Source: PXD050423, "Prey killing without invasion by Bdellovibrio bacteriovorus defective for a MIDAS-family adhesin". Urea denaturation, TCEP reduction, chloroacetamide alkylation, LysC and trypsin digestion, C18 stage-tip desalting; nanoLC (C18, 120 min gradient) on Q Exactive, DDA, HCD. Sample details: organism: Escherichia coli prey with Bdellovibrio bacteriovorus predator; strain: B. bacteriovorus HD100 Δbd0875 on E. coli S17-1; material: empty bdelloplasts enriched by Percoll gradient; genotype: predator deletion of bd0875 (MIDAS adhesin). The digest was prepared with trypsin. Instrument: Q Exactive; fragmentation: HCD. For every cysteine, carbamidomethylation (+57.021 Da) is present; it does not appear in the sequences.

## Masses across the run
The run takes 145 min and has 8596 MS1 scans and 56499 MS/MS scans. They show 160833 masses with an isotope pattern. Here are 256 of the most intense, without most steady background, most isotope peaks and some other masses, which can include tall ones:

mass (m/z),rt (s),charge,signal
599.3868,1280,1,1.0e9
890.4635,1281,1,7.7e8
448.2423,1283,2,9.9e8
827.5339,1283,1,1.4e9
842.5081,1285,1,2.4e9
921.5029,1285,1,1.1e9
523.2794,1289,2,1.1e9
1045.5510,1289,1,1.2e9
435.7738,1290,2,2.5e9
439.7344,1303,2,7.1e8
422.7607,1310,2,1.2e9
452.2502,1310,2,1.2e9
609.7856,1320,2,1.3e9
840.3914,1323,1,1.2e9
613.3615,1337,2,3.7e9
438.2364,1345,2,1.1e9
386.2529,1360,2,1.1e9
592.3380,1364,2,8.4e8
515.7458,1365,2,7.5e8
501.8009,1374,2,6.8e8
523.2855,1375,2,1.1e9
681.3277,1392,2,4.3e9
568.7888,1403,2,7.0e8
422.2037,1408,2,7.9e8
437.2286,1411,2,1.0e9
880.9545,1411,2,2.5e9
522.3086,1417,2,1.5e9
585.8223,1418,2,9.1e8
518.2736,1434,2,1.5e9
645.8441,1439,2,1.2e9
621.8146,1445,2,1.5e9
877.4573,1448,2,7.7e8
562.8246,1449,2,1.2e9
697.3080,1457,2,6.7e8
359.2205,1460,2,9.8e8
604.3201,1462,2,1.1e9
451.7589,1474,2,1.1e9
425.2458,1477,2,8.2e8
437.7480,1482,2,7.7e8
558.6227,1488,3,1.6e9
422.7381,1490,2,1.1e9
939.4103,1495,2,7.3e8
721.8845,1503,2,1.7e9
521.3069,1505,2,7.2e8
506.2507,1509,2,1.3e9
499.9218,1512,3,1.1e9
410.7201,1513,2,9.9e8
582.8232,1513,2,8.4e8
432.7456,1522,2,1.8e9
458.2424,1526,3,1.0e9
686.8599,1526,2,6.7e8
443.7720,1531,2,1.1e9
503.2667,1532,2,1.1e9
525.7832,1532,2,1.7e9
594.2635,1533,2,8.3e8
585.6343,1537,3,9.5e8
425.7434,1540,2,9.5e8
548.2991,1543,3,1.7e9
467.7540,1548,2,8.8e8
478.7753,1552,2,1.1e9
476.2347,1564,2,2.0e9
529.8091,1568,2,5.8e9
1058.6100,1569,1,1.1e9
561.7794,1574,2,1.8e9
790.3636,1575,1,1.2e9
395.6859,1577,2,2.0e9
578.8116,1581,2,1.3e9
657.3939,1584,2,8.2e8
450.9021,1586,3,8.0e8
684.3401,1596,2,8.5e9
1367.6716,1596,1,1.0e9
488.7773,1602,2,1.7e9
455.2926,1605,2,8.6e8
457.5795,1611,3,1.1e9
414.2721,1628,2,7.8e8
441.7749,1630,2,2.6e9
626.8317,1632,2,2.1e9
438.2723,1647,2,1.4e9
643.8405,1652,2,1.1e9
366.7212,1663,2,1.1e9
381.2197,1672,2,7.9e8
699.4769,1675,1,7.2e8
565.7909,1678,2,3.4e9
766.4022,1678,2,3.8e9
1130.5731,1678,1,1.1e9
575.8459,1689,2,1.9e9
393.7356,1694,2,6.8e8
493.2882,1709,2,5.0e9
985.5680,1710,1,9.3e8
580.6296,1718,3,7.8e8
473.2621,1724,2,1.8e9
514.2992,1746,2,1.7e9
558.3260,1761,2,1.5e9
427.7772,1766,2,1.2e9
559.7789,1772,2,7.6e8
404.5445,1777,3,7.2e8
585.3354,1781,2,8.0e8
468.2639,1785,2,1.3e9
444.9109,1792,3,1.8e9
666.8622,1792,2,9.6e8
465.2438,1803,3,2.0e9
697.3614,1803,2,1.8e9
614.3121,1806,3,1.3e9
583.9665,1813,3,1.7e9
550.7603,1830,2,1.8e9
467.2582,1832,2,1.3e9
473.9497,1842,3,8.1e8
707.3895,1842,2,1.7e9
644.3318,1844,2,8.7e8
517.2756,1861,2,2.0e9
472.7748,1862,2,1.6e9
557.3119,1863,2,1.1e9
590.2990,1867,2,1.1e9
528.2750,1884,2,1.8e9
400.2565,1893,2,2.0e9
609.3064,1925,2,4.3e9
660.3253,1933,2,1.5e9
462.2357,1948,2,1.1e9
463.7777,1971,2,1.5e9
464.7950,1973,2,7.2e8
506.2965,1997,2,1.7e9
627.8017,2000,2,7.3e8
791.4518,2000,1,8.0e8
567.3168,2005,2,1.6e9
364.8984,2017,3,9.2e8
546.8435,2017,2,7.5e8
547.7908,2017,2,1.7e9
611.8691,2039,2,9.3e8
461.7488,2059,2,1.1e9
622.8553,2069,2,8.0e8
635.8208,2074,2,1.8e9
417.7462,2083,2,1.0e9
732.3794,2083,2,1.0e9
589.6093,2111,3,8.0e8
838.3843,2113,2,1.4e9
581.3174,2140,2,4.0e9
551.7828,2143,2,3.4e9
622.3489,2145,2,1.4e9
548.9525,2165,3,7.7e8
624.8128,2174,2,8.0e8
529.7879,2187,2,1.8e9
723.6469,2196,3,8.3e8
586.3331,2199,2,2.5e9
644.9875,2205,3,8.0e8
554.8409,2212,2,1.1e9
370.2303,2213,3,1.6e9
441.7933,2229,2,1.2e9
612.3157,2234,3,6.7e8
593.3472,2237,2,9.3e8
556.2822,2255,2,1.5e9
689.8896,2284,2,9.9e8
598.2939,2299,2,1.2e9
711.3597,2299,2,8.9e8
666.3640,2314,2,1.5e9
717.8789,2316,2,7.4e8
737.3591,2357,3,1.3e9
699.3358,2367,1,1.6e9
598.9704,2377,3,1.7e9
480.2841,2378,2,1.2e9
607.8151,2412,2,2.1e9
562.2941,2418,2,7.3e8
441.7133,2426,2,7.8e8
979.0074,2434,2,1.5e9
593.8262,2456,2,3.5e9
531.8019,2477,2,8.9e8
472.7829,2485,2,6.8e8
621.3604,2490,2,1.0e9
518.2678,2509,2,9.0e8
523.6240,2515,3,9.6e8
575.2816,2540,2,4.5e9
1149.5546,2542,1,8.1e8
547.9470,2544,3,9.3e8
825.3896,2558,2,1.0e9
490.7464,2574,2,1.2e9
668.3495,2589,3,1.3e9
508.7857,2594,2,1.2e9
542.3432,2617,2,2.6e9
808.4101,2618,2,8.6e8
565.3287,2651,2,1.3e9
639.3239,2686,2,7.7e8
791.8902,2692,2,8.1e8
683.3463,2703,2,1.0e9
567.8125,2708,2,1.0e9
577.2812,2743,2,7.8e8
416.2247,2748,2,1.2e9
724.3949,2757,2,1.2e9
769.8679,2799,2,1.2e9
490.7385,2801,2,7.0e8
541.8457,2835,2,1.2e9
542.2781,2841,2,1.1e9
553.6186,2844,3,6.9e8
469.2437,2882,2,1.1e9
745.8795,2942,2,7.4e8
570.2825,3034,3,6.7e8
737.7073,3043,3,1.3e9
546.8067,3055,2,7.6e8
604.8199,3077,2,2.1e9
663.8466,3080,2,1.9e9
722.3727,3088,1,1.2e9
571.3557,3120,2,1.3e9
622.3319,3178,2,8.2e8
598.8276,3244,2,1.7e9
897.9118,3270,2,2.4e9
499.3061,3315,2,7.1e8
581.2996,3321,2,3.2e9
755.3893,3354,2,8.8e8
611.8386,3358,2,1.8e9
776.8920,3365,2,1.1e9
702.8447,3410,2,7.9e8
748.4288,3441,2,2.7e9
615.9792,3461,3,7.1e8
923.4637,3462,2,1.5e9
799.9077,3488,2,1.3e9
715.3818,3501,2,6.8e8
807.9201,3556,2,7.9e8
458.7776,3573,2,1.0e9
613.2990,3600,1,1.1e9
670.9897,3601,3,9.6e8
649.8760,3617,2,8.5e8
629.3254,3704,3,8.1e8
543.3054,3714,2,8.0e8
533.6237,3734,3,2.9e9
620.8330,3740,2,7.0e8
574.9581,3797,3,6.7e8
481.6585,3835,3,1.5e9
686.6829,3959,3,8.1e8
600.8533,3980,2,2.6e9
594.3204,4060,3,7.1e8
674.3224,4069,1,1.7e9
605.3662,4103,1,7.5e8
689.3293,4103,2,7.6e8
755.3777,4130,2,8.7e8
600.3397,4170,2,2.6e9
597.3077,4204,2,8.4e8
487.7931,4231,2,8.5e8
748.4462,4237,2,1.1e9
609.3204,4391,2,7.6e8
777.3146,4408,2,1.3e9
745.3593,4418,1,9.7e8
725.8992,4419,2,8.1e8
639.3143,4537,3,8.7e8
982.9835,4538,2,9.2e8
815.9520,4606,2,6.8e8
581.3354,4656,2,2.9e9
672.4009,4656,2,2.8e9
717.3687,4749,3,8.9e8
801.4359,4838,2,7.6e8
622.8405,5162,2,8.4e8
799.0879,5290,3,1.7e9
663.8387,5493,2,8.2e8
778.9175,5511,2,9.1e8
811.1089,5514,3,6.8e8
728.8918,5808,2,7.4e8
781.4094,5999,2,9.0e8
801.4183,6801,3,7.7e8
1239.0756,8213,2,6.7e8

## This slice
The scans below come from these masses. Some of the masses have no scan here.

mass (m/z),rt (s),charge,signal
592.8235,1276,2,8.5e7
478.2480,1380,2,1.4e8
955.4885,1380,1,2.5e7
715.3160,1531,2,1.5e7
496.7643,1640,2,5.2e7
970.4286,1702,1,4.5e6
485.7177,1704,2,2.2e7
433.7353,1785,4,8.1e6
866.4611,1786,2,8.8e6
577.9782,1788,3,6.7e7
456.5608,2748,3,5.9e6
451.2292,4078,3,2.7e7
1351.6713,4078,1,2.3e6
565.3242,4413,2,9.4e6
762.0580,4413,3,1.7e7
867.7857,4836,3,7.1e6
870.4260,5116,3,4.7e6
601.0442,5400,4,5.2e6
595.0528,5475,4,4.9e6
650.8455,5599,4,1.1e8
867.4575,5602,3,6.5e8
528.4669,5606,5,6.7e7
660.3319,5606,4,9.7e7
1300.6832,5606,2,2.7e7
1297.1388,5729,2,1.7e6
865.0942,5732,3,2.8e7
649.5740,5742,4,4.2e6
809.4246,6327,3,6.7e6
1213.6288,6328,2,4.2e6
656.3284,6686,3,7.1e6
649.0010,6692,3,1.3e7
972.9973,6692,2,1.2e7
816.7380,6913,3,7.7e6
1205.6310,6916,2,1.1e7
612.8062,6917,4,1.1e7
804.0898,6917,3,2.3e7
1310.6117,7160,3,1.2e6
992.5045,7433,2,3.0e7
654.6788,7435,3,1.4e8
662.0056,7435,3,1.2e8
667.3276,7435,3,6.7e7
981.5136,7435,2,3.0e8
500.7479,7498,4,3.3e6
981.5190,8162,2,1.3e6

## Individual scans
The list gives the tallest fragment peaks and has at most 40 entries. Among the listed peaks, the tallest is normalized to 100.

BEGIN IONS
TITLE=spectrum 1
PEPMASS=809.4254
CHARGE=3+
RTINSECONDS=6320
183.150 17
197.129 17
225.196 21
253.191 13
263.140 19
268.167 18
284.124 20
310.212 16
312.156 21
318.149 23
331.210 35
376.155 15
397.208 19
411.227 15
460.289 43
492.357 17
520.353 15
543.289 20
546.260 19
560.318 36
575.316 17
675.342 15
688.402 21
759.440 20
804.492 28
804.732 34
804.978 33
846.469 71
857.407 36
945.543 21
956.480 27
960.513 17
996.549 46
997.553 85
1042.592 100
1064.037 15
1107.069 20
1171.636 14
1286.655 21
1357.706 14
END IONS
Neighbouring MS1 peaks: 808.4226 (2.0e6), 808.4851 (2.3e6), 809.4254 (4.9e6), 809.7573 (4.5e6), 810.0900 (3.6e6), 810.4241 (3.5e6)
Annotation:
  460.29 y4
  575.32 y5
  688.40 y6
  759.44 y7
  846.47 y8
  945.54 y9
  1042.59 y10
  1171.64 y11
  1286.66 y12
  1357.71 y13
  318.15 b3
  546.26 b5
  857.41 b8
  956.48 b9
  197.13 internal-PV
  312.16 internal-PDV
  376.16 internal-M[Oxidation]LD
  411.23 internal-PDVV
Interpretation: GLM[Oxidation]LDPDVVIADEPVSALDVSVR
P(correct): 0.99
Close rivals: n/a

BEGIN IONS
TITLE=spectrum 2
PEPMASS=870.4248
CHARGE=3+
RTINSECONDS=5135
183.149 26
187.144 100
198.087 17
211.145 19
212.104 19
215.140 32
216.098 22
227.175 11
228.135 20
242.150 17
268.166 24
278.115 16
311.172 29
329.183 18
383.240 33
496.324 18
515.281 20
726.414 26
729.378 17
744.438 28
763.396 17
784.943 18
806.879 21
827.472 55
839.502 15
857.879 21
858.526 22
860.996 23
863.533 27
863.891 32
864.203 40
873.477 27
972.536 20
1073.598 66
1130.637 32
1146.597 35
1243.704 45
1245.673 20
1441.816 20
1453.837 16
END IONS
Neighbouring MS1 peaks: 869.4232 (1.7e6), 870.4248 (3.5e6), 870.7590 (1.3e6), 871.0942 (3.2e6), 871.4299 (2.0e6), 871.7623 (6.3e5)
Annotation:
  383.24 y3
  496.32 y4
  726.41 y6
  839.50 y7
  1146.60 y9
  1245.67 y10
  215.14 b2
  329.18 b3
  311.17 b3-H2O
  187.14 a2
Interpretation: TINTLNDTGSM[Oxidation]EAVCFLTELHVK
P(correct): 0.90
Close rivals: n/a

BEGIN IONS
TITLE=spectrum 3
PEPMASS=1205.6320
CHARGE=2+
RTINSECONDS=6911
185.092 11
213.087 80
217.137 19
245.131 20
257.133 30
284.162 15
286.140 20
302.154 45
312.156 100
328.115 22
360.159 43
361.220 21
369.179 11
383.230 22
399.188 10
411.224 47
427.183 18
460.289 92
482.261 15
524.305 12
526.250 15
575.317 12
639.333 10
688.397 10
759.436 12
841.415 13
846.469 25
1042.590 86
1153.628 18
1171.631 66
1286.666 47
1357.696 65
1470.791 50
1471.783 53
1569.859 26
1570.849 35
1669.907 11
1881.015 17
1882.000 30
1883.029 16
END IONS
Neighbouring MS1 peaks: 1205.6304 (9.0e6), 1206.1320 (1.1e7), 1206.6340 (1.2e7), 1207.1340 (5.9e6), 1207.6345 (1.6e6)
Relative to scan 1, the neutral mass is about 16.00 Da lighter. The peaks in common include that scan's y5, y6, y7, y8, y10, y11, y12 and y13. Moved by the same mass: that scan's b8 to 841.42.
Annotation:
  361.22 y3
  460.29 y4
  575.32 y5
  688.40 y6
  759.44 y7
  846.47 y8
  1042.59 y10
  1171.63 y11
  1286.67 y12
  1357.70 y13
  1470.79 y14
  1569.86 y15
  1881.02 y18
  302.15 b3
  841.42 b8
  1153.63 y11-H2O
  185.09 internal-DP-CO
  213.09 internal-DP
  217.14 internal-LM-CO
  245.13 internal-LM
  284.16 internal-PVS
  312.16 internal-PDV
  328.12 internal-DPD
  360.16 internal-MLD
  411.22 internal-PDVV
  427.18 internal-DPDV
  524.31 internal-PDVVI
  1471.78 y14 iso1
  1570.85 y15 iso1
Interpretation: GLMLDPDVVIADEPVSALDVSVR
P(correct): 0.99
Close rivals: n/a

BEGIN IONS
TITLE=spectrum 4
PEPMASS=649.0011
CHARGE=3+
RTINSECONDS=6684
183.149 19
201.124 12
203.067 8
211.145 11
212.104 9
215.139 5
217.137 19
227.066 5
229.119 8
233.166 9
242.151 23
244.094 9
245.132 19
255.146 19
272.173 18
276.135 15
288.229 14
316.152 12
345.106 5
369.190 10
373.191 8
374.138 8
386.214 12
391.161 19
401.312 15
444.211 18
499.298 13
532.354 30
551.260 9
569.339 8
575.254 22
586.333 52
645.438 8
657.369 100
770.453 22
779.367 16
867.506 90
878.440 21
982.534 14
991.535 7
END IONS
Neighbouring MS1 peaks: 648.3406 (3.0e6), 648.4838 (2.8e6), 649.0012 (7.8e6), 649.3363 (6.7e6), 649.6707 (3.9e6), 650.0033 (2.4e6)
Annotation:
  272.17 y2
  386.21 y3
  499.30 y4
  586.33 y5
  657.37 y6
  770.45 y7
  867.51 y8
  982.53 y9
  203.07 b2
  316.15 b3
  444.21 b4
  575.25 b5
  255.15 y2-NH3
  369.19 y3-NH3
  183.15 internal-PL-CO
  201.12 internal-SL
  211.15 internal-PL
  212.10 internal-NP
  217.14 internal-MI-CO
  229.12 internal-DI
  242.15 internal-IQ
  244.09 internal-QD
  245.13 internal-MI
  276.14 internal-FQ
  373.19 internal-IQM
  391.16 internal-FQD
Interpretation: SDIQMIFQDPLASLNPR
P(correct): 0.99
Close rivals: n/a

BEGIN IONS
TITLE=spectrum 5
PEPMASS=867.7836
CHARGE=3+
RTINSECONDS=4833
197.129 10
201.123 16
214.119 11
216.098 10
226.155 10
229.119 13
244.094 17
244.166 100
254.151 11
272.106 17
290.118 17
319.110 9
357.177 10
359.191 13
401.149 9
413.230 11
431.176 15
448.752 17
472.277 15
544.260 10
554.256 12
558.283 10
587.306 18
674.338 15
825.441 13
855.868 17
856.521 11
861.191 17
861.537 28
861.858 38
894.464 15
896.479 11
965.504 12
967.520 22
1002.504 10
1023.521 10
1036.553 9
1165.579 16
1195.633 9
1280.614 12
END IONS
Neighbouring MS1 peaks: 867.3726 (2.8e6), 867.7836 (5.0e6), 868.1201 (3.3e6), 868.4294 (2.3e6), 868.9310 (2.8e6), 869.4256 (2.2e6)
Annotation:
  244.17 y2
  359.19 y3
  472.28 y4
  587.31 y5
  674.34 y6
  1002.50 y9
  1165.58 y10
  825.44 b8
  413.23 b8 2+
  896.48 b9
  448.75 b9 2+
  967.52 b10
  1195.63 b12
  226.16 y2-H2O
  201.12 internal-LS
  216.10 internal-SQ
  229.12 internal-LD
  244.09 internal-DQ
  357.18 internal-LDQ
  431.18 internal-SN[Deamidated]LD
  554.26 internal-PEGQAA
Interpretation: ATLKPEGQAALDQLYSQLSN[Deamidated]LDPK
P(correct): 0.90
Close rivals: n/a

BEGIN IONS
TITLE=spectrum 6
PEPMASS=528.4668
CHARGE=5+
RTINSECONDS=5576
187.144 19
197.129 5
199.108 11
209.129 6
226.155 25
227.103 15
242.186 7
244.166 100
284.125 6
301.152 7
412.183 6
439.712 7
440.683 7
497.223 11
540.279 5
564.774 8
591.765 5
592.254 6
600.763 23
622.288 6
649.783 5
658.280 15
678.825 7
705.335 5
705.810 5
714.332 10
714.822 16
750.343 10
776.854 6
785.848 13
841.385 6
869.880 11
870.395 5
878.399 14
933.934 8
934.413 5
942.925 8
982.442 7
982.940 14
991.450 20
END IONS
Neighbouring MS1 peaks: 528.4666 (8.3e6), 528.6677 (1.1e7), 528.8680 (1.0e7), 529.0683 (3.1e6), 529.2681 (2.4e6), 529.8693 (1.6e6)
Annotation:
  244.17 y2
  226.16 y2-H2O
  934.41 y8-H2O
  991.45 y18-NH3 2+
  284.13 internal-PEG
  412.18 internal-PEGQ
Interpretation: ATLKPEGQAALDQLYSQLSNLDPK, carrying a calcium ion in place of two protons (+37.947 Da) at an undetermined site
P(correct): 0.40
Close rivals: n/a

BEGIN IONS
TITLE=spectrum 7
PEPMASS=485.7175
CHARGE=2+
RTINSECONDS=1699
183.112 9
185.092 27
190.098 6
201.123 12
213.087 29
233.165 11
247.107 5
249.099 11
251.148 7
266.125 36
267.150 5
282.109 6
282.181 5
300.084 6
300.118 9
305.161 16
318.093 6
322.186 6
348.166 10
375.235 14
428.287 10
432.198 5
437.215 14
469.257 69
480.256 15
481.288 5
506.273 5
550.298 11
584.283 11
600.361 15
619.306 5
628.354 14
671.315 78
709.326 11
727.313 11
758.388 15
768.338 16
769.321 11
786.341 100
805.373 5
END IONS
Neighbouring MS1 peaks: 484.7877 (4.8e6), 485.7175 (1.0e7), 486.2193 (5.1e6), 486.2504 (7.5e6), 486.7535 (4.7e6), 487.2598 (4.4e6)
Annotation:
  322.19 y2
  469.26 y3
  584.28 y4
  671.32 y5
  786.34 y6
  185.09 b2
  300.12 b3
  305.16 y2-NH3
  768.34 y6-H2O
  769.32 y6-NH3
  282.11 b3-H2O
  213.09 internal-PD
  300.08 internal-DSD-H2O
  318.09 internal-DSD
Interpretation: SPDSDFFR
P(correct): 0.99
Close rivals: n/a

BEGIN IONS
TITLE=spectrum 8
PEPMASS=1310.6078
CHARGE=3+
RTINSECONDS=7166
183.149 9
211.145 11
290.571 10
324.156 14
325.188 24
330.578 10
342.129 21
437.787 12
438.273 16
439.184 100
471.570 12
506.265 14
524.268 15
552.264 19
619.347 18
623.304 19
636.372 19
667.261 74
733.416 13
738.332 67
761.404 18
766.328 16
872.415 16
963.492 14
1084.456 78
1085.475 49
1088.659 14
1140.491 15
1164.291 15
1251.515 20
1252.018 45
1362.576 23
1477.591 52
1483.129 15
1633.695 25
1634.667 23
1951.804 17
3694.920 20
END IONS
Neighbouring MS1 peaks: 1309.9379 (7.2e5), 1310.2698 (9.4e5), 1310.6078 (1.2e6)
Annotation:
  667.26 y6
  766.33 y7
  1084.46 y10
  1362.58 y12
  1477.59 y13
  1633.70 y15
  1251.52 y23 2+
  872.42 b8-NH3
  325.19 internal-PLN
  342.13 internal-PED
  552.26 internal-PPEDI
  623.30 internal-PPEDIA
  636.37 internal-PTPLNL
  1252.02 y23 2+ iso1
Interpretation: YLANQTPTPLNLVPPEDIADMGVDYDGNFVCSGGMR at M+3
P(correct): 0.25
Close rivals: YLAN[Deamidated]QTPTPLNLVPPEDIADMGVDYDGNFVCSGGMR at M+2 [0.20]; YLANQTPTPLN[Deamidated]LVPPEDIADMGVDYDGNFVCSGGMR at M+2 [0.10]; YLANQ[Deamidated]TPTPLNLVPPEDIADMGVDYDGNFVCSGGMR at M+2 [0.05]
Either deamidation, or the instrument picked a heavier isotope.

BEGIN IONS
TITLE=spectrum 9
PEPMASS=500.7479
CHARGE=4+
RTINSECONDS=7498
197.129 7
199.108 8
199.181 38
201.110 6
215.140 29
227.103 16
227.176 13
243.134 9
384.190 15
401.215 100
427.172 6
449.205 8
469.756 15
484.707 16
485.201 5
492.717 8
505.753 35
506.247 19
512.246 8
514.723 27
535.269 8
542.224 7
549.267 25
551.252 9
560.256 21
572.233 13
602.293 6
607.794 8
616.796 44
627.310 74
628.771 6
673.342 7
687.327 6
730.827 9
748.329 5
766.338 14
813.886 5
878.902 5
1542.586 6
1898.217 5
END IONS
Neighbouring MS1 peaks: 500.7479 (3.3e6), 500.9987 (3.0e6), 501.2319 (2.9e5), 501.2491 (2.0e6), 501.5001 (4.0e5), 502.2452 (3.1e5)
Annotation:
  401.22 y3
  201.11 y3 2+
  627.31 y5
  572.23 y9 2+
  628.77 y10 2+
  730.83 y12 2+
  766.34 y13 2+
  227.18 b2
  384.19 y3-NH3
  512.25 y4-H2O
  813.89 y14-H2O 2+
  878.90 y15-NH3 2+
  199.18 a2
  199.11 internal-PE-CO
  215.14 internal-LE-CO
  227.10 internal-PE
  243.13 internal-LE
Interpretation: ILELAGFLDSYIPEPER with a calcium ion in place of two protons (+37.947 Da) (unlocalised)
P(correct): 0.40
Close rivals: n/a

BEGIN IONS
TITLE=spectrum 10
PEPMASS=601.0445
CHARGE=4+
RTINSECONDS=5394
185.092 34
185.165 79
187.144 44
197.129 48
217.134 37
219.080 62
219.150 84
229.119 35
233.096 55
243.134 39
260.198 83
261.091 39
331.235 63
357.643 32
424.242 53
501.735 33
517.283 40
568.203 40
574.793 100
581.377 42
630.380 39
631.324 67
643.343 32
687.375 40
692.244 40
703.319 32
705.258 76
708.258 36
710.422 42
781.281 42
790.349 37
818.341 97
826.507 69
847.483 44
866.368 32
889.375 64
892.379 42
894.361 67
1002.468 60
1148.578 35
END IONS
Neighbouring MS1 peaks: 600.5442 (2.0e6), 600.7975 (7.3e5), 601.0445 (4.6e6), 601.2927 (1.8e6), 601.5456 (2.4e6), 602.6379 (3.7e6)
Annotation:
  260.20 y2
  331.24 y3
  581.38 y5
  710.42 y6
  847.48 y7
  424.24 y7 2+
  517.28 y9 2+
  1148.58 y10
  574.79 y10 2+
  631.32 y11 2+
  781.28 b8
  894.36 b9
  219.08 a2
  866.37 a9
Interpretation: DMGGLPDALFVIDADHEHIAIK with an aluminium ion in place of three protons (+23.958 Da); the site is not settled
P(correct): 0.40
Close rivals: n/a

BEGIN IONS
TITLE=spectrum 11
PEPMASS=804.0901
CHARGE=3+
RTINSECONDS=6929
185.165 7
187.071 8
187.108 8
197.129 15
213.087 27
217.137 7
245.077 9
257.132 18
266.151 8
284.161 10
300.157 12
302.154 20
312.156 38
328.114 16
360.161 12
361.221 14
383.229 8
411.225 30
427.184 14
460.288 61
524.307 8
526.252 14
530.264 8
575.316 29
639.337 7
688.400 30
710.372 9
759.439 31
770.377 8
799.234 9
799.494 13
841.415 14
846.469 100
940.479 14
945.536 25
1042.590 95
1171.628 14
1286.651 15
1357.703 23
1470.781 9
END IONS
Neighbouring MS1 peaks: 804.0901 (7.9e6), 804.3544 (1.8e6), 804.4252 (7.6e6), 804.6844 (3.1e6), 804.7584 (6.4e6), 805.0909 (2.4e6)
The same neutral mass as scan 3, at another charge and at about the same time. Shared peaks include scan 3's y6, y7, y8, y10, y11, y12, y13 and y14.
Annotation:
  361.22 y3
  460.29 y4
  575.32 y5
  688.40 y6
  759.44 y7
  846.47 y8
  945.54 y9
  1042.59 y10
  1171.63 y11
  1286.65 y12
  1357.70 y13
  1470.78 y14
  302.15 b3
  530.26 b5
  841.42 b8
  940.48 b9
  187.07 internal-AD
  187.11 internal-VS
  197.13 internal-PV
  213.09 internal-DP
  245.08 internal-DE
  266.15 internal-PVS-H2O
  284.16 internal-PVS
  300.16 internal-IAD
  312.16 internal-PDV
  328.11 internal-DPD
  360.16 internal-MLD
  411.23 internal-PDVV
  427.18 internal-DPDV
  524.31 internal-PDVVI
Interpretation: GLMLDPDVVIADEPVSALDVSVR
P(correct): 0.99
Close rivals: n/a

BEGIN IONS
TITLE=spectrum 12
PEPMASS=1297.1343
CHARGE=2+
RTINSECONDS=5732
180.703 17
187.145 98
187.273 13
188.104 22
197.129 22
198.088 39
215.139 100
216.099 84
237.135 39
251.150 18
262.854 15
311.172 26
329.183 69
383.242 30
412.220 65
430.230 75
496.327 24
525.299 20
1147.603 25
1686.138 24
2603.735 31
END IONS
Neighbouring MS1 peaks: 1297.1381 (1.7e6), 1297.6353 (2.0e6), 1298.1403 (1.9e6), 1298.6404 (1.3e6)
Compared with scan 2, this peptide measures about 16.00 Da lighter. Recurring here: that scan's b2, b3, y3 and y4.
Annotation:
  383.24 y3
  496.33 y4
  215.14 b2
  329.18 b3
  430.23 b4
  197.13 b2-H2O
  311.17 b3-H2O
  412.22 b4-H2O
  525.30 b5-H2O
  187.15 a2
  188.10 internal-NT-CO
  198.09 internal-NT-H2O
  216.10 internal-NT
  237.14 internal-HV
  251.15 internal-LH
Interpretation: TINTLNDTGSMEAVCFLTELHVK
P(correct): 0.60
Close rivals: n/a

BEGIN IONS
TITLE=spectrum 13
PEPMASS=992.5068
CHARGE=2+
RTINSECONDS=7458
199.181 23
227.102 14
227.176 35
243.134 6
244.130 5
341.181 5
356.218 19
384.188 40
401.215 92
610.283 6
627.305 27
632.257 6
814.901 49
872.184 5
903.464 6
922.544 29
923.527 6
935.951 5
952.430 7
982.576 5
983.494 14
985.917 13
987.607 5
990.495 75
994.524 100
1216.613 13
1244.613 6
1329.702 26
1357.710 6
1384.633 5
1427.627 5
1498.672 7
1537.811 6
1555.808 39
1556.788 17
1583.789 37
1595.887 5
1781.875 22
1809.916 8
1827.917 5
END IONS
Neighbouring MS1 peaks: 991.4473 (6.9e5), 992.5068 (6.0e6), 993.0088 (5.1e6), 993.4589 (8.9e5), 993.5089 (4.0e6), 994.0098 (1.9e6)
Annotation:
  401.22 y3
  627.31 y5
  903.46 y7
  990.50 y8
  814.90 y14 2+
  935.95 y16 2+
  227.18 b2
  356.22 b3
  994.52 b9
  1244.61 b11
  1357.71 b12
  1583.79 b14
  1809.92 b16
  384.19 y3-NH3
  610.28 y5-NH3
  1427.63 y12-NH3
  1498.67 y13-NH3
  199.18 a2
  1329.70 a12
  1555.81 a14
  983.49 precursor-H2O 2+
  227.10 internal-PE
  243.13 internal-LE
Interpretation: ILELAGFLDSYIPEPER, carrying a sodium ion in place of a proton (+21.982 Da) at an undetermined site
P(correct): 0.90
Close rivals: n/a

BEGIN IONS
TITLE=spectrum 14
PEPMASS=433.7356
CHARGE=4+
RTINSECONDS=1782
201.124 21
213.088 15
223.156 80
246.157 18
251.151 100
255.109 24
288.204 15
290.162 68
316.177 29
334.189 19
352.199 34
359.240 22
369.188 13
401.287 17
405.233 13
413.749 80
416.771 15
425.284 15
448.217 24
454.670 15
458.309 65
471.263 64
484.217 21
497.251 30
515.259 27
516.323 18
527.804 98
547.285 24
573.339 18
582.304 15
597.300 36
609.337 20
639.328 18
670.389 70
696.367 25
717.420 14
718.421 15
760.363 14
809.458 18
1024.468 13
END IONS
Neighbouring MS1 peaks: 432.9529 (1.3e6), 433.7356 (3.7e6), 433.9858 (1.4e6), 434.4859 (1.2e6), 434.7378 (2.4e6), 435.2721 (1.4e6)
Annotation:
  246.16 y2
  359.24 y3
  458.31 y4
  573.34 y5
  670.39 y6
  413.75 y7 2+
  471.26 y8 2+
  527.80 y9 2+
  609.34 y10 2+
  251.15 b2
  352.20 b3
  515.26 b4
  809.46 y7-NH3
  405.23 y7-NH3 2+
  334.19 b3-H2O
  497.25 b4-H2O
  223.16 a2
  213.09 internal-PD
  369.19 internal-DRP
  484.22 internal-DRPD
Interpretation: HITYYLDRPDVLAR
P(correct): 0.99
Close rivals: n/a

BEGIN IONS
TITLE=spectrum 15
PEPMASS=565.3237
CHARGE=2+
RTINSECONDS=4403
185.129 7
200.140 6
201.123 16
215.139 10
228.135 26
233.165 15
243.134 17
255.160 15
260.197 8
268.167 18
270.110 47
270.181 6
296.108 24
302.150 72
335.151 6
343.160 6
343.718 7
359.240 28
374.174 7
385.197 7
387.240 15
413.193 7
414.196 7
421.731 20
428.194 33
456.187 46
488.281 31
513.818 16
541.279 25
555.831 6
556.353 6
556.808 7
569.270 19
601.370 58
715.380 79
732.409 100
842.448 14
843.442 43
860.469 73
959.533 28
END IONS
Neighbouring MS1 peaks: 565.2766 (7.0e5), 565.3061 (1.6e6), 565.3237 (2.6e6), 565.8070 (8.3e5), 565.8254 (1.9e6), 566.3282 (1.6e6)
Annotation:
  359.24 y3
  488.28 y4
  601.37 y5
  732.41 y6
  860.47 y7
  959.53 y8
  270.18 b3
  715.38 y6-NH3
  842.45 y7-H2O
  843.44 y7-NH3
  421.73 y7-H2O 2+
  556.81 precursor-NH3 2+
  185.13 internal-LA
  200.14 internal-VQ-CO
  215.14 internal-IE-CO
  228.14 internal-VQ
  243.13 internal-IE
  374.17 internal-MIE
Interpretation: GLVQMIELAR
P(correct): 0.99
Close rivals: n/a

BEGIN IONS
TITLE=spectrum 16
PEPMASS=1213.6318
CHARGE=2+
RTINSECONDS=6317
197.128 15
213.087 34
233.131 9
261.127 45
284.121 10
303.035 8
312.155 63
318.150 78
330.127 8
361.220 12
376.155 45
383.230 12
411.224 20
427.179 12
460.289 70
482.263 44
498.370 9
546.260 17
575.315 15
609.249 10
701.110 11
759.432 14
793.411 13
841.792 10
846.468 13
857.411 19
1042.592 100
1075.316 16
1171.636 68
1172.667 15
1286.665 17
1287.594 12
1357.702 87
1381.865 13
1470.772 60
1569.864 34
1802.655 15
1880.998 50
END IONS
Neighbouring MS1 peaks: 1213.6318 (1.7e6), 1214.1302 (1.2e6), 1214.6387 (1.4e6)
The same neutral mass as scan 1, at another charge and at about the same time. Shared peaks include scan 1's y4, y5, y7, y8, y10, y11, y12 and y13.
Annotation:
  361.22 y3
  460.29 y4
  575.32 y5
  759.43 y7
  846.47 y8
  1042.59 y10
  1171.64 y11
  1286.67 y12
  1357.70 y13
  1470.77 y14
  1569.86 y15
  1881.00 y18
  318.15 b3
  546.26 b5
  857.41 b8
  482.26 b5-CH4SO
  793.41 b8-CH4SO
  197.13 internal-PV
  213.09 internal-DP
  233.13 internal-LM[Oxidation]-CO
  261.13 internal-LM[Oxidation]
  312.16 internal-PDV
  376.16 internal-M[Oxidation]LD
  411.22 internal-PDVV
Interpretation: GLM[Oxidation]LDPDVVIADEPVSALDVSVR
P(correct): 0.99
Close rivals: n/a

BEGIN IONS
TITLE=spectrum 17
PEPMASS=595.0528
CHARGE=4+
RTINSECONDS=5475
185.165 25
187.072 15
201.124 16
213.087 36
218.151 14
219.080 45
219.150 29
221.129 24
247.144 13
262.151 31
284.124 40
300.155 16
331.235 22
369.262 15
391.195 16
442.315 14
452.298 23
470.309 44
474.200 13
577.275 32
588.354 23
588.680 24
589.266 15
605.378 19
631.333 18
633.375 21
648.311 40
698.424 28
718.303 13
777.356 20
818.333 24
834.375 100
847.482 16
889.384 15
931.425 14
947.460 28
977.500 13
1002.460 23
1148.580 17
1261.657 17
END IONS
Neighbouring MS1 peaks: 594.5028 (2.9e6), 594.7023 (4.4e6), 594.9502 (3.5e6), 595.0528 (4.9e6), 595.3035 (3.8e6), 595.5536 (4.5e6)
Annotation:
  331.24 y3
  847.48 y7
  1148.58 y10
  1261.66 y11
  631.33 y11 2+
  474.20 b5
  219.08 a2
  284.12 internal-PDA
  300.16 internal-DAL
Interpretation: DMGGLPDALFVIDADHEHIAIK
P(correct): 0.90
Close rivals: n/a

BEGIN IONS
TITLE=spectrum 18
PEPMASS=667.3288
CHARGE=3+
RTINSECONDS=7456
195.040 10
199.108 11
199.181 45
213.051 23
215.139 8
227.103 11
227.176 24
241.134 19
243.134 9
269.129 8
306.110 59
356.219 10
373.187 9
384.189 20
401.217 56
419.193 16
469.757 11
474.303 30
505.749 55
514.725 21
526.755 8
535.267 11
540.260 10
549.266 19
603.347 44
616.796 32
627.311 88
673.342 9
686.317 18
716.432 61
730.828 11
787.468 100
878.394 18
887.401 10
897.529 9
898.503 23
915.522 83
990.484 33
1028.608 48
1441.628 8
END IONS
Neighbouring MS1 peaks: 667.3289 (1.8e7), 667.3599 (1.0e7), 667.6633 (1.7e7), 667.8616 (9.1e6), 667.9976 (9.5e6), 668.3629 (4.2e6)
Annotation:
  401.22 y3
  627.31 y5
  990.48 y8
  730.83 y12 2+
  887.40 y15 2+
  227.18 b2
  356.22 b3
  384.19 y3-NH3
  878.39 y15-H2O 2+
  199.18 a2
Interpretation: ILELAGFLDSYIPEPER + a calcium ion in place of two protons (+37.947 Da) (site open)
P(correct): 0.40
Close rivals: n/a

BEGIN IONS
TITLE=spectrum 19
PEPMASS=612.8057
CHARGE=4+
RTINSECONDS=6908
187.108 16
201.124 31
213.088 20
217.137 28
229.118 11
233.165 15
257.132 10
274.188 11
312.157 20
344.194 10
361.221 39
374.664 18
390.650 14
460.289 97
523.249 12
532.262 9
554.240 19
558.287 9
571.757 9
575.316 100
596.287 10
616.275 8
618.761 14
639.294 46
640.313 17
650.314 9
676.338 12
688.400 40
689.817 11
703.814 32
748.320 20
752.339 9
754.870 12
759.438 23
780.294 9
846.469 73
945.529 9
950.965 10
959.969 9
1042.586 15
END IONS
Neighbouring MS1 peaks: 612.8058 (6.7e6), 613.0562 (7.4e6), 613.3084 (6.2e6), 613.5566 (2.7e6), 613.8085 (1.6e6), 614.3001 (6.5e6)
Compared with scan 3, the neutral mass is about 37.94 Da heavier. Shared peaks include that scan's y3, y4, y5, y6, y7, y8 and y10.
Annotation:
  274.19 y2
  361.22 y3
  460.29 y4
  575.32 y5
  688.40 y6
  759.44 y7
  846.47 y8
  945.53 y9
  1042.59 y10
  754.87 y14 2+
  959.97 y18 2+
  344.19 y3-NH3
  558.29 y5-NH3
  689.82 y13-NH3 2+
  950.97 y18-H2O 2+
  187.11 internal-VS
  201.12 internal-LD-CO
  213.09 internal-DP
  229.12 internal-LD
  312.16 internal-PDV
Interpretation: GLMLDPDVVIADEPVSALDVSVR with a calcium ion in place of two protons (+37.947 Da); the site is not settled
P(correct): 0.90
Close rivals: n/a

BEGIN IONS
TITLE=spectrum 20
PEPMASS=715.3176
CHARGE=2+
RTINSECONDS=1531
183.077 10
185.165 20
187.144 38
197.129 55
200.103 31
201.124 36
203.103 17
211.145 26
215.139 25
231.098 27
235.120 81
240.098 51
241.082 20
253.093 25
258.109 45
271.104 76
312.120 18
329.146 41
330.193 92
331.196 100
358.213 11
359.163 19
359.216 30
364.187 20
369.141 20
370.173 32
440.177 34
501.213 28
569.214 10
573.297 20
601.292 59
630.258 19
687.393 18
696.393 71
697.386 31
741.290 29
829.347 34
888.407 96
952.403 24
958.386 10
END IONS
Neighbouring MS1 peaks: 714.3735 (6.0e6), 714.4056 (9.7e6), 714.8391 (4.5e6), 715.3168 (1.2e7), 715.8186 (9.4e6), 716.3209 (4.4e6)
Annotation:
  271.10 y2
  370.17 y3
  501.21 y4
  630.26 y5
  829.35 y7
  958.39 y8
  215.14 b2
  601.29 b5
  253.09 y2-H2O
  741.29 y6-NH3
  197.13 b2-H2O
  187.14 a2
  329.15 internal-QEA
Interpretation: ITEQEAQEMVDH
P(correct): 0.99
Close rivals: n/a

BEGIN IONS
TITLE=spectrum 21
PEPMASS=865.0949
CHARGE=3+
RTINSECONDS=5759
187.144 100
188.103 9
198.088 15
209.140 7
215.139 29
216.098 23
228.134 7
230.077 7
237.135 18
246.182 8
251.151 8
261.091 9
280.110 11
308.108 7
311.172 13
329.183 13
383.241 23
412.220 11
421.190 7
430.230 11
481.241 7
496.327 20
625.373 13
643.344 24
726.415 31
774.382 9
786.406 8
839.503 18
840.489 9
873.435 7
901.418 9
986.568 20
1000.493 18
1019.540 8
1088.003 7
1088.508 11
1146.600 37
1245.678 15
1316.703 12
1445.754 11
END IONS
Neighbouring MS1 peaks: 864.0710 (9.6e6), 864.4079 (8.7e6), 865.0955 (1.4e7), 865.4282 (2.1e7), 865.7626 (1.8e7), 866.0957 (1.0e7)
Compared with scan 2, this peptide measures about 15.99 Da lighter. The peaks in common include that scan's b2, b3, y3, y4, y6, y7, y9 and y10.
Annotation:
  246.18 y2
  383.24 y3
  496.33 y4
  625.37 y5
  726.42 y6
  839.50 y7
  986.57 y8
  1146.60 y9
  1245.68 y10
  1316.70 y11
  1445.75 y12
  215.14 b2
  329.18 b3
  430.23 b4
  873.44 b8
  311.17 b3-H2O
  412.22 b4-H2O
  187.14 a2
  188.10 internal-NT-CO
  198.09 internal-NT-H2O
  209.14 internal-HV-CO
  216.10 internal-NT
  228.13 internal-IN
  230.08 internal-ND
  237.14 internal-HV
  251.15 internal-LH
  261.09 internal-ME
  280.11 internal-CF-CO
  308.11 internal-CF
  421.19 internal-CFL
  481.24 internal-TELH
Interpretation: TINTLNDTGSMEAVCFLTELHVK
P(correct): 0.99
Close rivals: n/a

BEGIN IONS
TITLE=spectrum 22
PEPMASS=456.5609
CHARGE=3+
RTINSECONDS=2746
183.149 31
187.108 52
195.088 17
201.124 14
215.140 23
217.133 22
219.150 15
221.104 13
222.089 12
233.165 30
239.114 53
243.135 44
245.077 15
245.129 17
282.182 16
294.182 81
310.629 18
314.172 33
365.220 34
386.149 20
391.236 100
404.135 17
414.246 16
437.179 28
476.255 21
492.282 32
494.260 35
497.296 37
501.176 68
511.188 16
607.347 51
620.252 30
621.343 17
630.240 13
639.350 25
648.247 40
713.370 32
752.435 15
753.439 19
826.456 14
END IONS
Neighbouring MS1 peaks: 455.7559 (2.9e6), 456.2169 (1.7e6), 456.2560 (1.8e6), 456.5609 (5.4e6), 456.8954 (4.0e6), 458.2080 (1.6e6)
Annotation:
  294.18 y2
  365.22 y3
  494.26 y4
  607.35 y5
  239.11 b2
  386.15 b3
  501.18 b4
  648.25 b5
  476.26 y4-H2O
  221.10 b2-H2O
  437.18 b4-CH4SO
  630.24 b5-H2O
  620.25 a5
  314.17 internal-IEA
Interpretation: THM[Oxidation]DFIIEAFK
P(correct): 0.99
Close rivals: n/a

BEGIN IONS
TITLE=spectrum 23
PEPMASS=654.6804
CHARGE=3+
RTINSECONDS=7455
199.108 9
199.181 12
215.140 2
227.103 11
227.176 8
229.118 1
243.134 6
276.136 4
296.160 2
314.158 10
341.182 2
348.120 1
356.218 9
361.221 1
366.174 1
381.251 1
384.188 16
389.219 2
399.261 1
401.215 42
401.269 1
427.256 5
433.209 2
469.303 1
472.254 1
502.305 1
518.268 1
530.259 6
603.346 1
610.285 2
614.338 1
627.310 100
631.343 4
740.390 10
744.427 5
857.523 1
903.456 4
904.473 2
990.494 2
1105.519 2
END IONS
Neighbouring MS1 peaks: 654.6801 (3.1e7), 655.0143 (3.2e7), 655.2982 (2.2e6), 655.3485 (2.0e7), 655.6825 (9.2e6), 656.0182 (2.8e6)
Relative to scan 13, this peptide measures about 21.98 Da lighter. Recurring here: scan 13's b2, b3, y3, y5, y7 and y8.
Annotation:
  401.22 y3
  530.26 y4
  627.31 y5
  314.16 y5 2+
  740.39 y6
  903.46 y7
  990.49 y8
  1105.52 y9
  227.18 b2
  356.22 b3
  469.30 b4
  744.43 b7
  857.52 b8
  384.19 y3-NH3
  610.29 y5-NH3
  199.18 a2
  199.11 internal-PE-CO
  215.14 internal-LE-CO
  227.10 internal-PE
  229.12 internal-LD
  243.13 internal-LE
  276.14 internal-AGF
  389.22 internal-LAGF
  427.26 internal-LELA
  433.21 internal-GFLD
Interpretation: ILELAGFLDSYIPEPER
P(correct): 0.99
Close rivals: n/a

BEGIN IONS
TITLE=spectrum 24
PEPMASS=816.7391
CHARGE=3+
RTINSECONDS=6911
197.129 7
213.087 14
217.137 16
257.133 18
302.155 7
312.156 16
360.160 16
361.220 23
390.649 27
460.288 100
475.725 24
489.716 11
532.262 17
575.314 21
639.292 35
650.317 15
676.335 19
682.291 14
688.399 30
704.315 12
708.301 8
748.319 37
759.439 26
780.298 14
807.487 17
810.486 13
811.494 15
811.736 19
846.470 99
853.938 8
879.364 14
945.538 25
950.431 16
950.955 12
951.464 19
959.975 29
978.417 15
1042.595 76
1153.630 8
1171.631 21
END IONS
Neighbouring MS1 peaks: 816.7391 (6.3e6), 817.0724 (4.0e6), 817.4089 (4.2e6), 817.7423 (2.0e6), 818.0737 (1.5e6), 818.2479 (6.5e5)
The same neutral mass as scan 19, in a different charge state and at about the same time. A modification may sit on another residue here, which would move the fragments between the two sites. Recurring here: that scan's y4, y5, y6, y7, y8, y9, y10 and y18 2+.
Annotation:
  361.22 y3
  460.29 y4
  575.31 y5
  688.40 y6
  759.44 y7
  846.47 y8
  945.54 y9
  1042.60 y10
  1171.63 y11
  959.98 y18 2+
  302.16 b3
  780.30 b7
  879.36 b8
  978.42 b9
  1153.63 y11-H2O
  951.46 y18-NH3 2+
  950.43 a9
  197.13 internal-PV
  213.09 internal-DP
  360.16 internal-MLD
Interpretation: GLMLDPDVVIADEPVSALDVSVR with a calcium ion in place of two protons (+37.947 Da) (unlocalised)
P(correct): 0.90
Close rivals: n/a

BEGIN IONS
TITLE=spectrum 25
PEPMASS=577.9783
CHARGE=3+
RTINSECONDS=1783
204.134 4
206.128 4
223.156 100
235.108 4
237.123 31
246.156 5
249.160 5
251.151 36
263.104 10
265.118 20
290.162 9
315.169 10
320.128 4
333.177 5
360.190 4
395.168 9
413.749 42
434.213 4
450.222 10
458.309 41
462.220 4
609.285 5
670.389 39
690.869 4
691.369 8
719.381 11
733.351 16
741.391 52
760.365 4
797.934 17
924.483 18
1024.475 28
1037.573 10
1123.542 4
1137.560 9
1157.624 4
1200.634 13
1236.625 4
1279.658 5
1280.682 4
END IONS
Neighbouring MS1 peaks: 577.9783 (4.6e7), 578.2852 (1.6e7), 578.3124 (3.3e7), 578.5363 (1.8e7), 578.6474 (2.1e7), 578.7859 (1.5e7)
Same neutral mass as scan 14, in a different charge state and at about the same time. Shared peaks include that scan's b2, y2, y4, y6 and y7 2+.
Annotation:
  246.16 y2
  458.31 y4
  670.39 y6
  413.75 y7 2+
  690.87 y11 2+
  741.39 y12 2+
  797.93 y13 2+
  251.15 b2
  924.48 y8-NH3
  1037.57 y9-NH3
  1200.63 y10-NH3
  223.16 a2
  237.12 internal-TY-CO
  265.12 internal-TY
Interpretation: HITYYLDRPDVLAR
P(correct): 0.99
Close rivals: n/a

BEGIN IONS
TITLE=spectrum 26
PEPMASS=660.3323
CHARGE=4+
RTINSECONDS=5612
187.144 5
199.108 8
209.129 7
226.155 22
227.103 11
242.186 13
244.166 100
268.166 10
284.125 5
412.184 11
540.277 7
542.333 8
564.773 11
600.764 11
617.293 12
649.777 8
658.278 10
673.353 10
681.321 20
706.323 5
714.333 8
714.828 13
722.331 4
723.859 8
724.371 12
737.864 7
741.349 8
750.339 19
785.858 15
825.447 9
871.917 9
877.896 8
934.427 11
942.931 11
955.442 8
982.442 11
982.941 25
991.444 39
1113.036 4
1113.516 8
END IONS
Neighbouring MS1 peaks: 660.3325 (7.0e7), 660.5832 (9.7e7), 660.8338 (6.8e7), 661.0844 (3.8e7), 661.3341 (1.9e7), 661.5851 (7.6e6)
Annotation:
  244.17 y2
  673.35 y6
  871.92 y15 2+
  825.45 b8
  617.29 b12 2+
  681.32 b13 2+
  737.86 b14 2+
  226.16 y2-H2O
  268.17 b3-H2O
  199.11 internal-PE-CO
  227.10 internal-PE
  242.19 internal-LK
  284.13 internal-PEG
  412.18 internal-PEGQ
Interpretation: ATLKPEGQAALDQLYSQLSNLDPK plus a calcium ion in place of two protons (+37.947 Da), site not determined
P(correct): 0.40
Close rivals: n/a

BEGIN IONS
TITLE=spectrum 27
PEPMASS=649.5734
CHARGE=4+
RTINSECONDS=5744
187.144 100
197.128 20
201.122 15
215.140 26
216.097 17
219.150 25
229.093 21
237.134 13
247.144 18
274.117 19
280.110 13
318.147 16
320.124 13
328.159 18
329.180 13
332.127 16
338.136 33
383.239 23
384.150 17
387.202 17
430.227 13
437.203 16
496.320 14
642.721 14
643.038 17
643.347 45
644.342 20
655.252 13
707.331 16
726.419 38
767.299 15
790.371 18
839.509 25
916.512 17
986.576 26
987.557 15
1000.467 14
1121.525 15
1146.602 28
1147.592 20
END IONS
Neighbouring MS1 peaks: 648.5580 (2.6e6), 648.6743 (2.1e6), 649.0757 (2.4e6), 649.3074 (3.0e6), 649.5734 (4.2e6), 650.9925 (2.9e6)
Annotation:
  383.24 y3
  496.32 y4
  726.42 y6
  839.51 y7
  986.58 y8
  1146.60 y9
  215.14 b2
  329.18 b3
  430.23 b4
  197.13 b2-H2O
  1000.47 b10-NH3
  187.14 a2
  332.13 internal-MEA
Interpretation: TINTLNDTGSMEAVCFLTELHVK at M+2
P(correct): 0.85
Close rivals: n/a

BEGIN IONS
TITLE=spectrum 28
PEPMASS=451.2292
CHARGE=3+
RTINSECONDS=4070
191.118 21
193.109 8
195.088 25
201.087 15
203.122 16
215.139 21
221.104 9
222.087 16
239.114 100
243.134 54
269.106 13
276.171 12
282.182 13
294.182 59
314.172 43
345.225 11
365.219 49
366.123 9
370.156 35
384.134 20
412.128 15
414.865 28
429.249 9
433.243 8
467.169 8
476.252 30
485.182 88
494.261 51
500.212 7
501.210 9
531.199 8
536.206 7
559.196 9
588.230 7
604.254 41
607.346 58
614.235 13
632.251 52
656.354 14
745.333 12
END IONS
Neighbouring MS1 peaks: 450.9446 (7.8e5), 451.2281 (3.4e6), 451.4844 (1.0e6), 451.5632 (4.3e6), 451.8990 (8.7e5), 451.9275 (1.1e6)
Compared with scan 22, the neutral mass is about 16.00 Da lighter. Recurring here: that scan's b2, y2, y3, y4 and y5. Moved by the same mass: scan 22's b3 to 370.16, b4 to 485.18, b5 to 632.25.
Annotation:
  294.18 y2
  365.22 y3
  494.26 y4
  607.35 y5
  239.11 b2
  370.16 b3
  485.18 b4
  632.25 b5
  745.33 b6
  276.17 y2-H2O
  476.25 y4-H2O
  221.10 b2-H2O
  467.17 b4-H2O
  614.24 b5-H2O
  604.25 a5
  201.09 internal-EA
  215.14 internal-IE-CO
  243.13 internal-IE
  269.11 internal-HM
  314.17 internal-IEA
  384.13 internal-HMD
  531.20 internal-HMDF
Interpretation: THMDFIIEAFK
P(correct): 0.99
Close rivals: n/a

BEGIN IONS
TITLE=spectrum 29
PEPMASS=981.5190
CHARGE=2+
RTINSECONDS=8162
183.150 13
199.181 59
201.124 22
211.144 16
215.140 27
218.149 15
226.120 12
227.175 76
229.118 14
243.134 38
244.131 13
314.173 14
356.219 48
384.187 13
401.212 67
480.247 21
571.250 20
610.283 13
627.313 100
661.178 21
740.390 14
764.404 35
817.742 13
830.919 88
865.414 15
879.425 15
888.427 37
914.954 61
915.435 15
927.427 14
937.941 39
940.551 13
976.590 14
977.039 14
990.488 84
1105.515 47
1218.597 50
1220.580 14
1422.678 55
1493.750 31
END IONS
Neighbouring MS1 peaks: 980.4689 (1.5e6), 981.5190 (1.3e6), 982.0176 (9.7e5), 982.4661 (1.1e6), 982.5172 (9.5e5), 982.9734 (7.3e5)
Same neutral mass as scan 23, at another charge, but 12 min later. Shared peaks include that scan's b2, b3, y3, y5, y6, y8 and y9.
Annotation:
  401.21 y3
  627.31 y5
  740.39 y6
  990.49 y8
  1105.52 y9
  1218.60 y10
  1422.68 y12
  1493.75 y13
  227.18 b2
  356.22 b3
  384.19 y3-NH3
  610.28 y5-NH3
  199.18 a2
  183.15 internal-IP-CO
  201.12 internal-LD-CO
  211.14 internal-IP
  215.14 internal-LE-CO
  229.12 internal-LD
  243.13 internal-LE
  314.17 internal-ELA
Interpretation: ILELAGFLDSYIPEPER
P(correct): 0.99
Close rivals: n/a

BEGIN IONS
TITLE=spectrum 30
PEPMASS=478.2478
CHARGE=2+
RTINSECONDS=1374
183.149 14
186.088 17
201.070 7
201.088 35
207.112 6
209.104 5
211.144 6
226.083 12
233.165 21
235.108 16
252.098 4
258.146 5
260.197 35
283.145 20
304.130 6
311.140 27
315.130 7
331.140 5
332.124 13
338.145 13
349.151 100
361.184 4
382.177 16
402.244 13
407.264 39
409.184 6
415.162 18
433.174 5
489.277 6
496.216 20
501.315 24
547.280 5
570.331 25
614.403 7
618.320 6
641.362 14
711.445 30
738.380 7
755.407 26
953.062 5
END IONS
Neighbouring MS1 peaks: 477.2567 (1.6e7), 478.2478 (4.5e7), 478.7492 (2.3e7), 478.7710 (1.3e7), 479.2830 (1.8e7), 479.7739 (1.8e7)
Annotation:
  260.20 y2
  407.26 y3
  570.33 y4
  641.36 y5
  755.41 y6
  201.09 b2
  315.13 b3
  738.38 y6-NH3
  349.15 internal-NAY
  382.18 internal-AYF
  496.22 internal-NAYF
Interpretation: AENAYFIK
P(correct): 0.99
Close rivals: n/a

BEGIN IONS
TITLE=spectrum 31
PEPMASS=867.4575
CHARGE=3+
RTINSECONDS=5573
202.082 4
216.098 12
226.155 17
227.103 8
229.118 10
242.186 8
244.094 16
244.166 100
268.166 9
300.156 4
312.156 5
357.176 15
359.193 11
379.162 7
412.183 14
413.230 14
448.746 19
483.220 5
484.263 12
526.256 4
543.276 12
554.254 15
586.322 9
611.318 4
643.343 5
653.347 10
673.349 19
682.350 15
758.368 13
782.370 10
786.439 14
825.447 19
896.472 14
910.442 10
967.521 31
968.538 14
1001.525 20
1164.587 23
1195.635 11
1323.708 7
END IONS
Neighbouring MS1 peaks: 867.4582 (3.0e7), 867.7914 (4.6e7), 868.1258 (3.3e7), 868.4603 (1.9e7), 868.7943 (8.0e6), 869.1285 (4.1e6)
Against scan 5, the neutral mass is about 0.98 Da lighter. Shared peaks include scan 5's b8, b8 2+, b9, b9 2+, b10, b12, y2 and y3. Shifted by that mass: that scan's y5 to 586.32, y6 to 673.35, y9 to 1001.53, y10 to 1164.59.
Annotation:
  244.17 y2
  359.19 y3
  586.32 y5
  673.35 y6
  786.44 y7
  1001.53 y9
  1164.59 y10
  825.45 b8
  413.23 b8 2+
  896.47 b9
  448.75 b9 2+
  967.52 b10
  484.26 b10 2+
  1195.64 b12
  1323.71 b13
  226.16 y2-H2O
  268.17 b3-H2O
  653.35 b13-H2O 2+
  202.08 internal-SN
  216.10 internal-SQ
  227.10 internal-PE
  229.12 internal-LD
  242.19 internal-LK
  244.09 internal-DQ
  300.16 internal-ALD
  357.18 internal-LDQ
  379.16 internal-YSQ
  412.18 internal-PEGQ
  483.22 internal-PEGQA
  554.25 internal-PEGQAA
Interpretation: ATLKPEGQAALDQLYSQLSNLDPK
P(correct): 0.99
Close rivals: n/a

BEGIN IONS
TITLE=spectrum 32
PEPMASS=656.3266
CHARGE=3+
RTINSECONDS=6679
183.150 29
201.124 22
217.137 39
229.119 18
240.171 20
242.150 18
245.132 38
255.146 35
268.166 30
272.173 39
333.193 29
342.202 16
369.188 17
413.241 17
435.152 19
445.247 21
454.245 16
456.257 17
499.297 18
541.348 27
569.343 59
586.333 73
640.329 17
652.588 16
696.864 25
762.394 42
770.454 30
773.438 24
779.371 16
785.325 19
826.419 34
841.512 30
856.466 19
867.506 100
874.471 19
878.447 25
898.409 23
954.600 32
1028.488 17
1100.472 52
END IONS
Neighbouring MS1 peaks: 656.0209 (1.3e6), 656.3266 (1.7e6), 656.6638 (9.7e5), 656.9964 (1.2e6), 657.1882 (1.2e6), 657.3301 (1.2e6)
Against scan 4, the neutral mass is about 21.98 Da heavier. The peaks in common include scan 4's y2, y4, y5, y7 and y8.
Annotation:
  272.17 y2
  499.30 y4
  586.33 y5
  770.45 y7
  867.51 y8
  640.33 y11 2+
  696.86 y12 2+
  762.39 y13 2+
  826.42 y14 2+
  1100.47 b9
  255.15 y2-NH3
  369.19 y3-NH3
  201.12 internal-SL
  217.14 internal-MI-CO
  229.12 internal-DI
  242.15 internal-IQ
  245.13 internal-MI
Interpretation: SDIQMIFQDPLASLNPR and a sodium ion in place of a proton (+21.982 Da), position not fixed by the fragments
P(correct): 0.90
Close rivals: n/a

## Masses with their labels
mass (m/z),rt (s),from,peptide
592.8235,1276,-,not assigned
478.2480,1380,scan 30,AENAYFIK
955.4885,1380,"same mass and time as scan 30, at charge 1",AENAYFIK
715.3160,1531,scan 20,ITEQEAQEMVDH
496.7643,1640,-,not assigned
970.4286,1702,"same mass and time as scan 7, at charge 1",SPDSDFFR
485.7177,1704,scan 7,SPDSDFFR
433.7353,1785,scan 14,HITYYLDRPDVLAR
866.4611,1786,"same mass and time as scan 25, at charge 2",HITYYLDRPDVLAR
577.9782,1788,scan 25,HITYYLDRPDVLAR
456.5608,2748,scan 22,THM[Oxidation]DFIIEAFK
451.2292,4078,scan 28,THMDFIIEAFK
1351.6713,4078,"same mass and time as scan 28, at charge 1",THMDFIIEAFK
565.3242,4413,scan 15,GLVQMIELAR
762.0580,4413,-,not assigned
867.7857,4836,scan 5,ATLKPEGQAALDQLYSQLSN[Deamidated]LDPK
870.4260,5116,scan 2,TINTLNDTGSM[Oxidation]EAVCFLTELHVK
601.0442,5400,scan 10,"DMGGLPDALFVIDADHEHIAIK, carrying an aluminium ion in place of three protons (+23.958 Da) at an undetermined site (only a guess)"
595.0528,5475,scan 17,DMGGLPDALFVIDADHEHIAIK
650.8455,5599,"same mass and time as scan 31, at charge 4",ATLKPEGQAALDQLYSQLSNLDPK
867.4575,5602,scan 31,ATLKPEGQAALDQLYSQLSNLDPK
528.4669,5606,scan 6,"ATLKPEGQAALDQLYSQLSNLDPK, carrying a calcium ion in place of two protons (+37.947 Da) at an undetermined site (only a guess)"
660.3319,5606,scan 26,ATLKPEGQAALDQLYSQLSNLDPK with a calcium ion in place of two protons (+37.947 Da) (unlocalised) (only a guess)
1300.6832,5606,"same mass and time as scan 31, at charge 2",ATLKPEGQAALDQLYSQLSNLDPK
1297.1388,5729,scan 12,TINTLNDTGSMEAVCFLTELHVK (uncertain)
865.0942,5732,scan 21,TINTLNDTGSMEAVCFLTELHVK
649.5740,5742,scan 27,TINTLNDTGSMEAVCFLTELHVK at M+2
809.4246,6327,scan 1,GLM[Oxidation]LDPDVVIADEPVSALDVSVR
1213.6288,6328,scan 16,GLM[Oxidation]LDPDVVIADEPVSALDVSVR
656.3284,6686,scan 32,SDIQMIFQDPLASLNPR + a sodium ion in place of a proton (+21.982 Da) (site open)
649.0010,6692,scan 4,SDIQMIFQDPLASLNPR
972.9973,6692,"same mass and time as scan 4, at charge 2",SDIQMIFQDPLASLNPR
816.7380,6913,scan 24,"GLMLDPDVVIADEPVSALDVSVR plus a calcium ion in place of two protons (+37.947 Da), site not determined"
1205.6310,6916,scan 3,GLMLDPDVVIADEPVSALDVSVR
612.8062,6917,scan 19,GLMLDPDVVIADEPVSALDVSVR with a calcium ion in place of two protons (+37.947 Da) (unlocalised)
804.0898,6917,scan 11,GLMLDPDVVIADEPVSALDVSVR
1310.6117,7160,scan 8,YLANQTPTPLNLVPPEDIADMGVDYDGNFVCSGGMR at M+3 (only a guess)
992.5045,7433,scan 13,ILELAGFLDSYIPEPER with a sodium ion in place of a proton (+21.982 Da) (unlocalised)
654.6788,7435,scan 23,ILELAGFLDSYIPEPER
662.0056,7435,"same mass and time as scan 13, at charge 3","ILELAGFLDSYIPEPER and a sodium ion in place of a proton (+21.982 Da), position not fixed by the fragments"
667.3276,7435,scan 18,"ILELAGFLDSYIPEPER plus a calcium ion in place of two protons (+37.947 Da), site not determined (only a guess)"
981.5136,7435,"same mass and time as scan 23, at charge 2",ILELAGFLDSYIPEPER
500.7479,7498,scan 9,ILELAGFLDSYIPEPER with a calcium ion in place of two protons (+37.947 Da) (unlocalised) (only a guess)
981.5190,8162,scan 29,ILELAGFLDSYIPEPER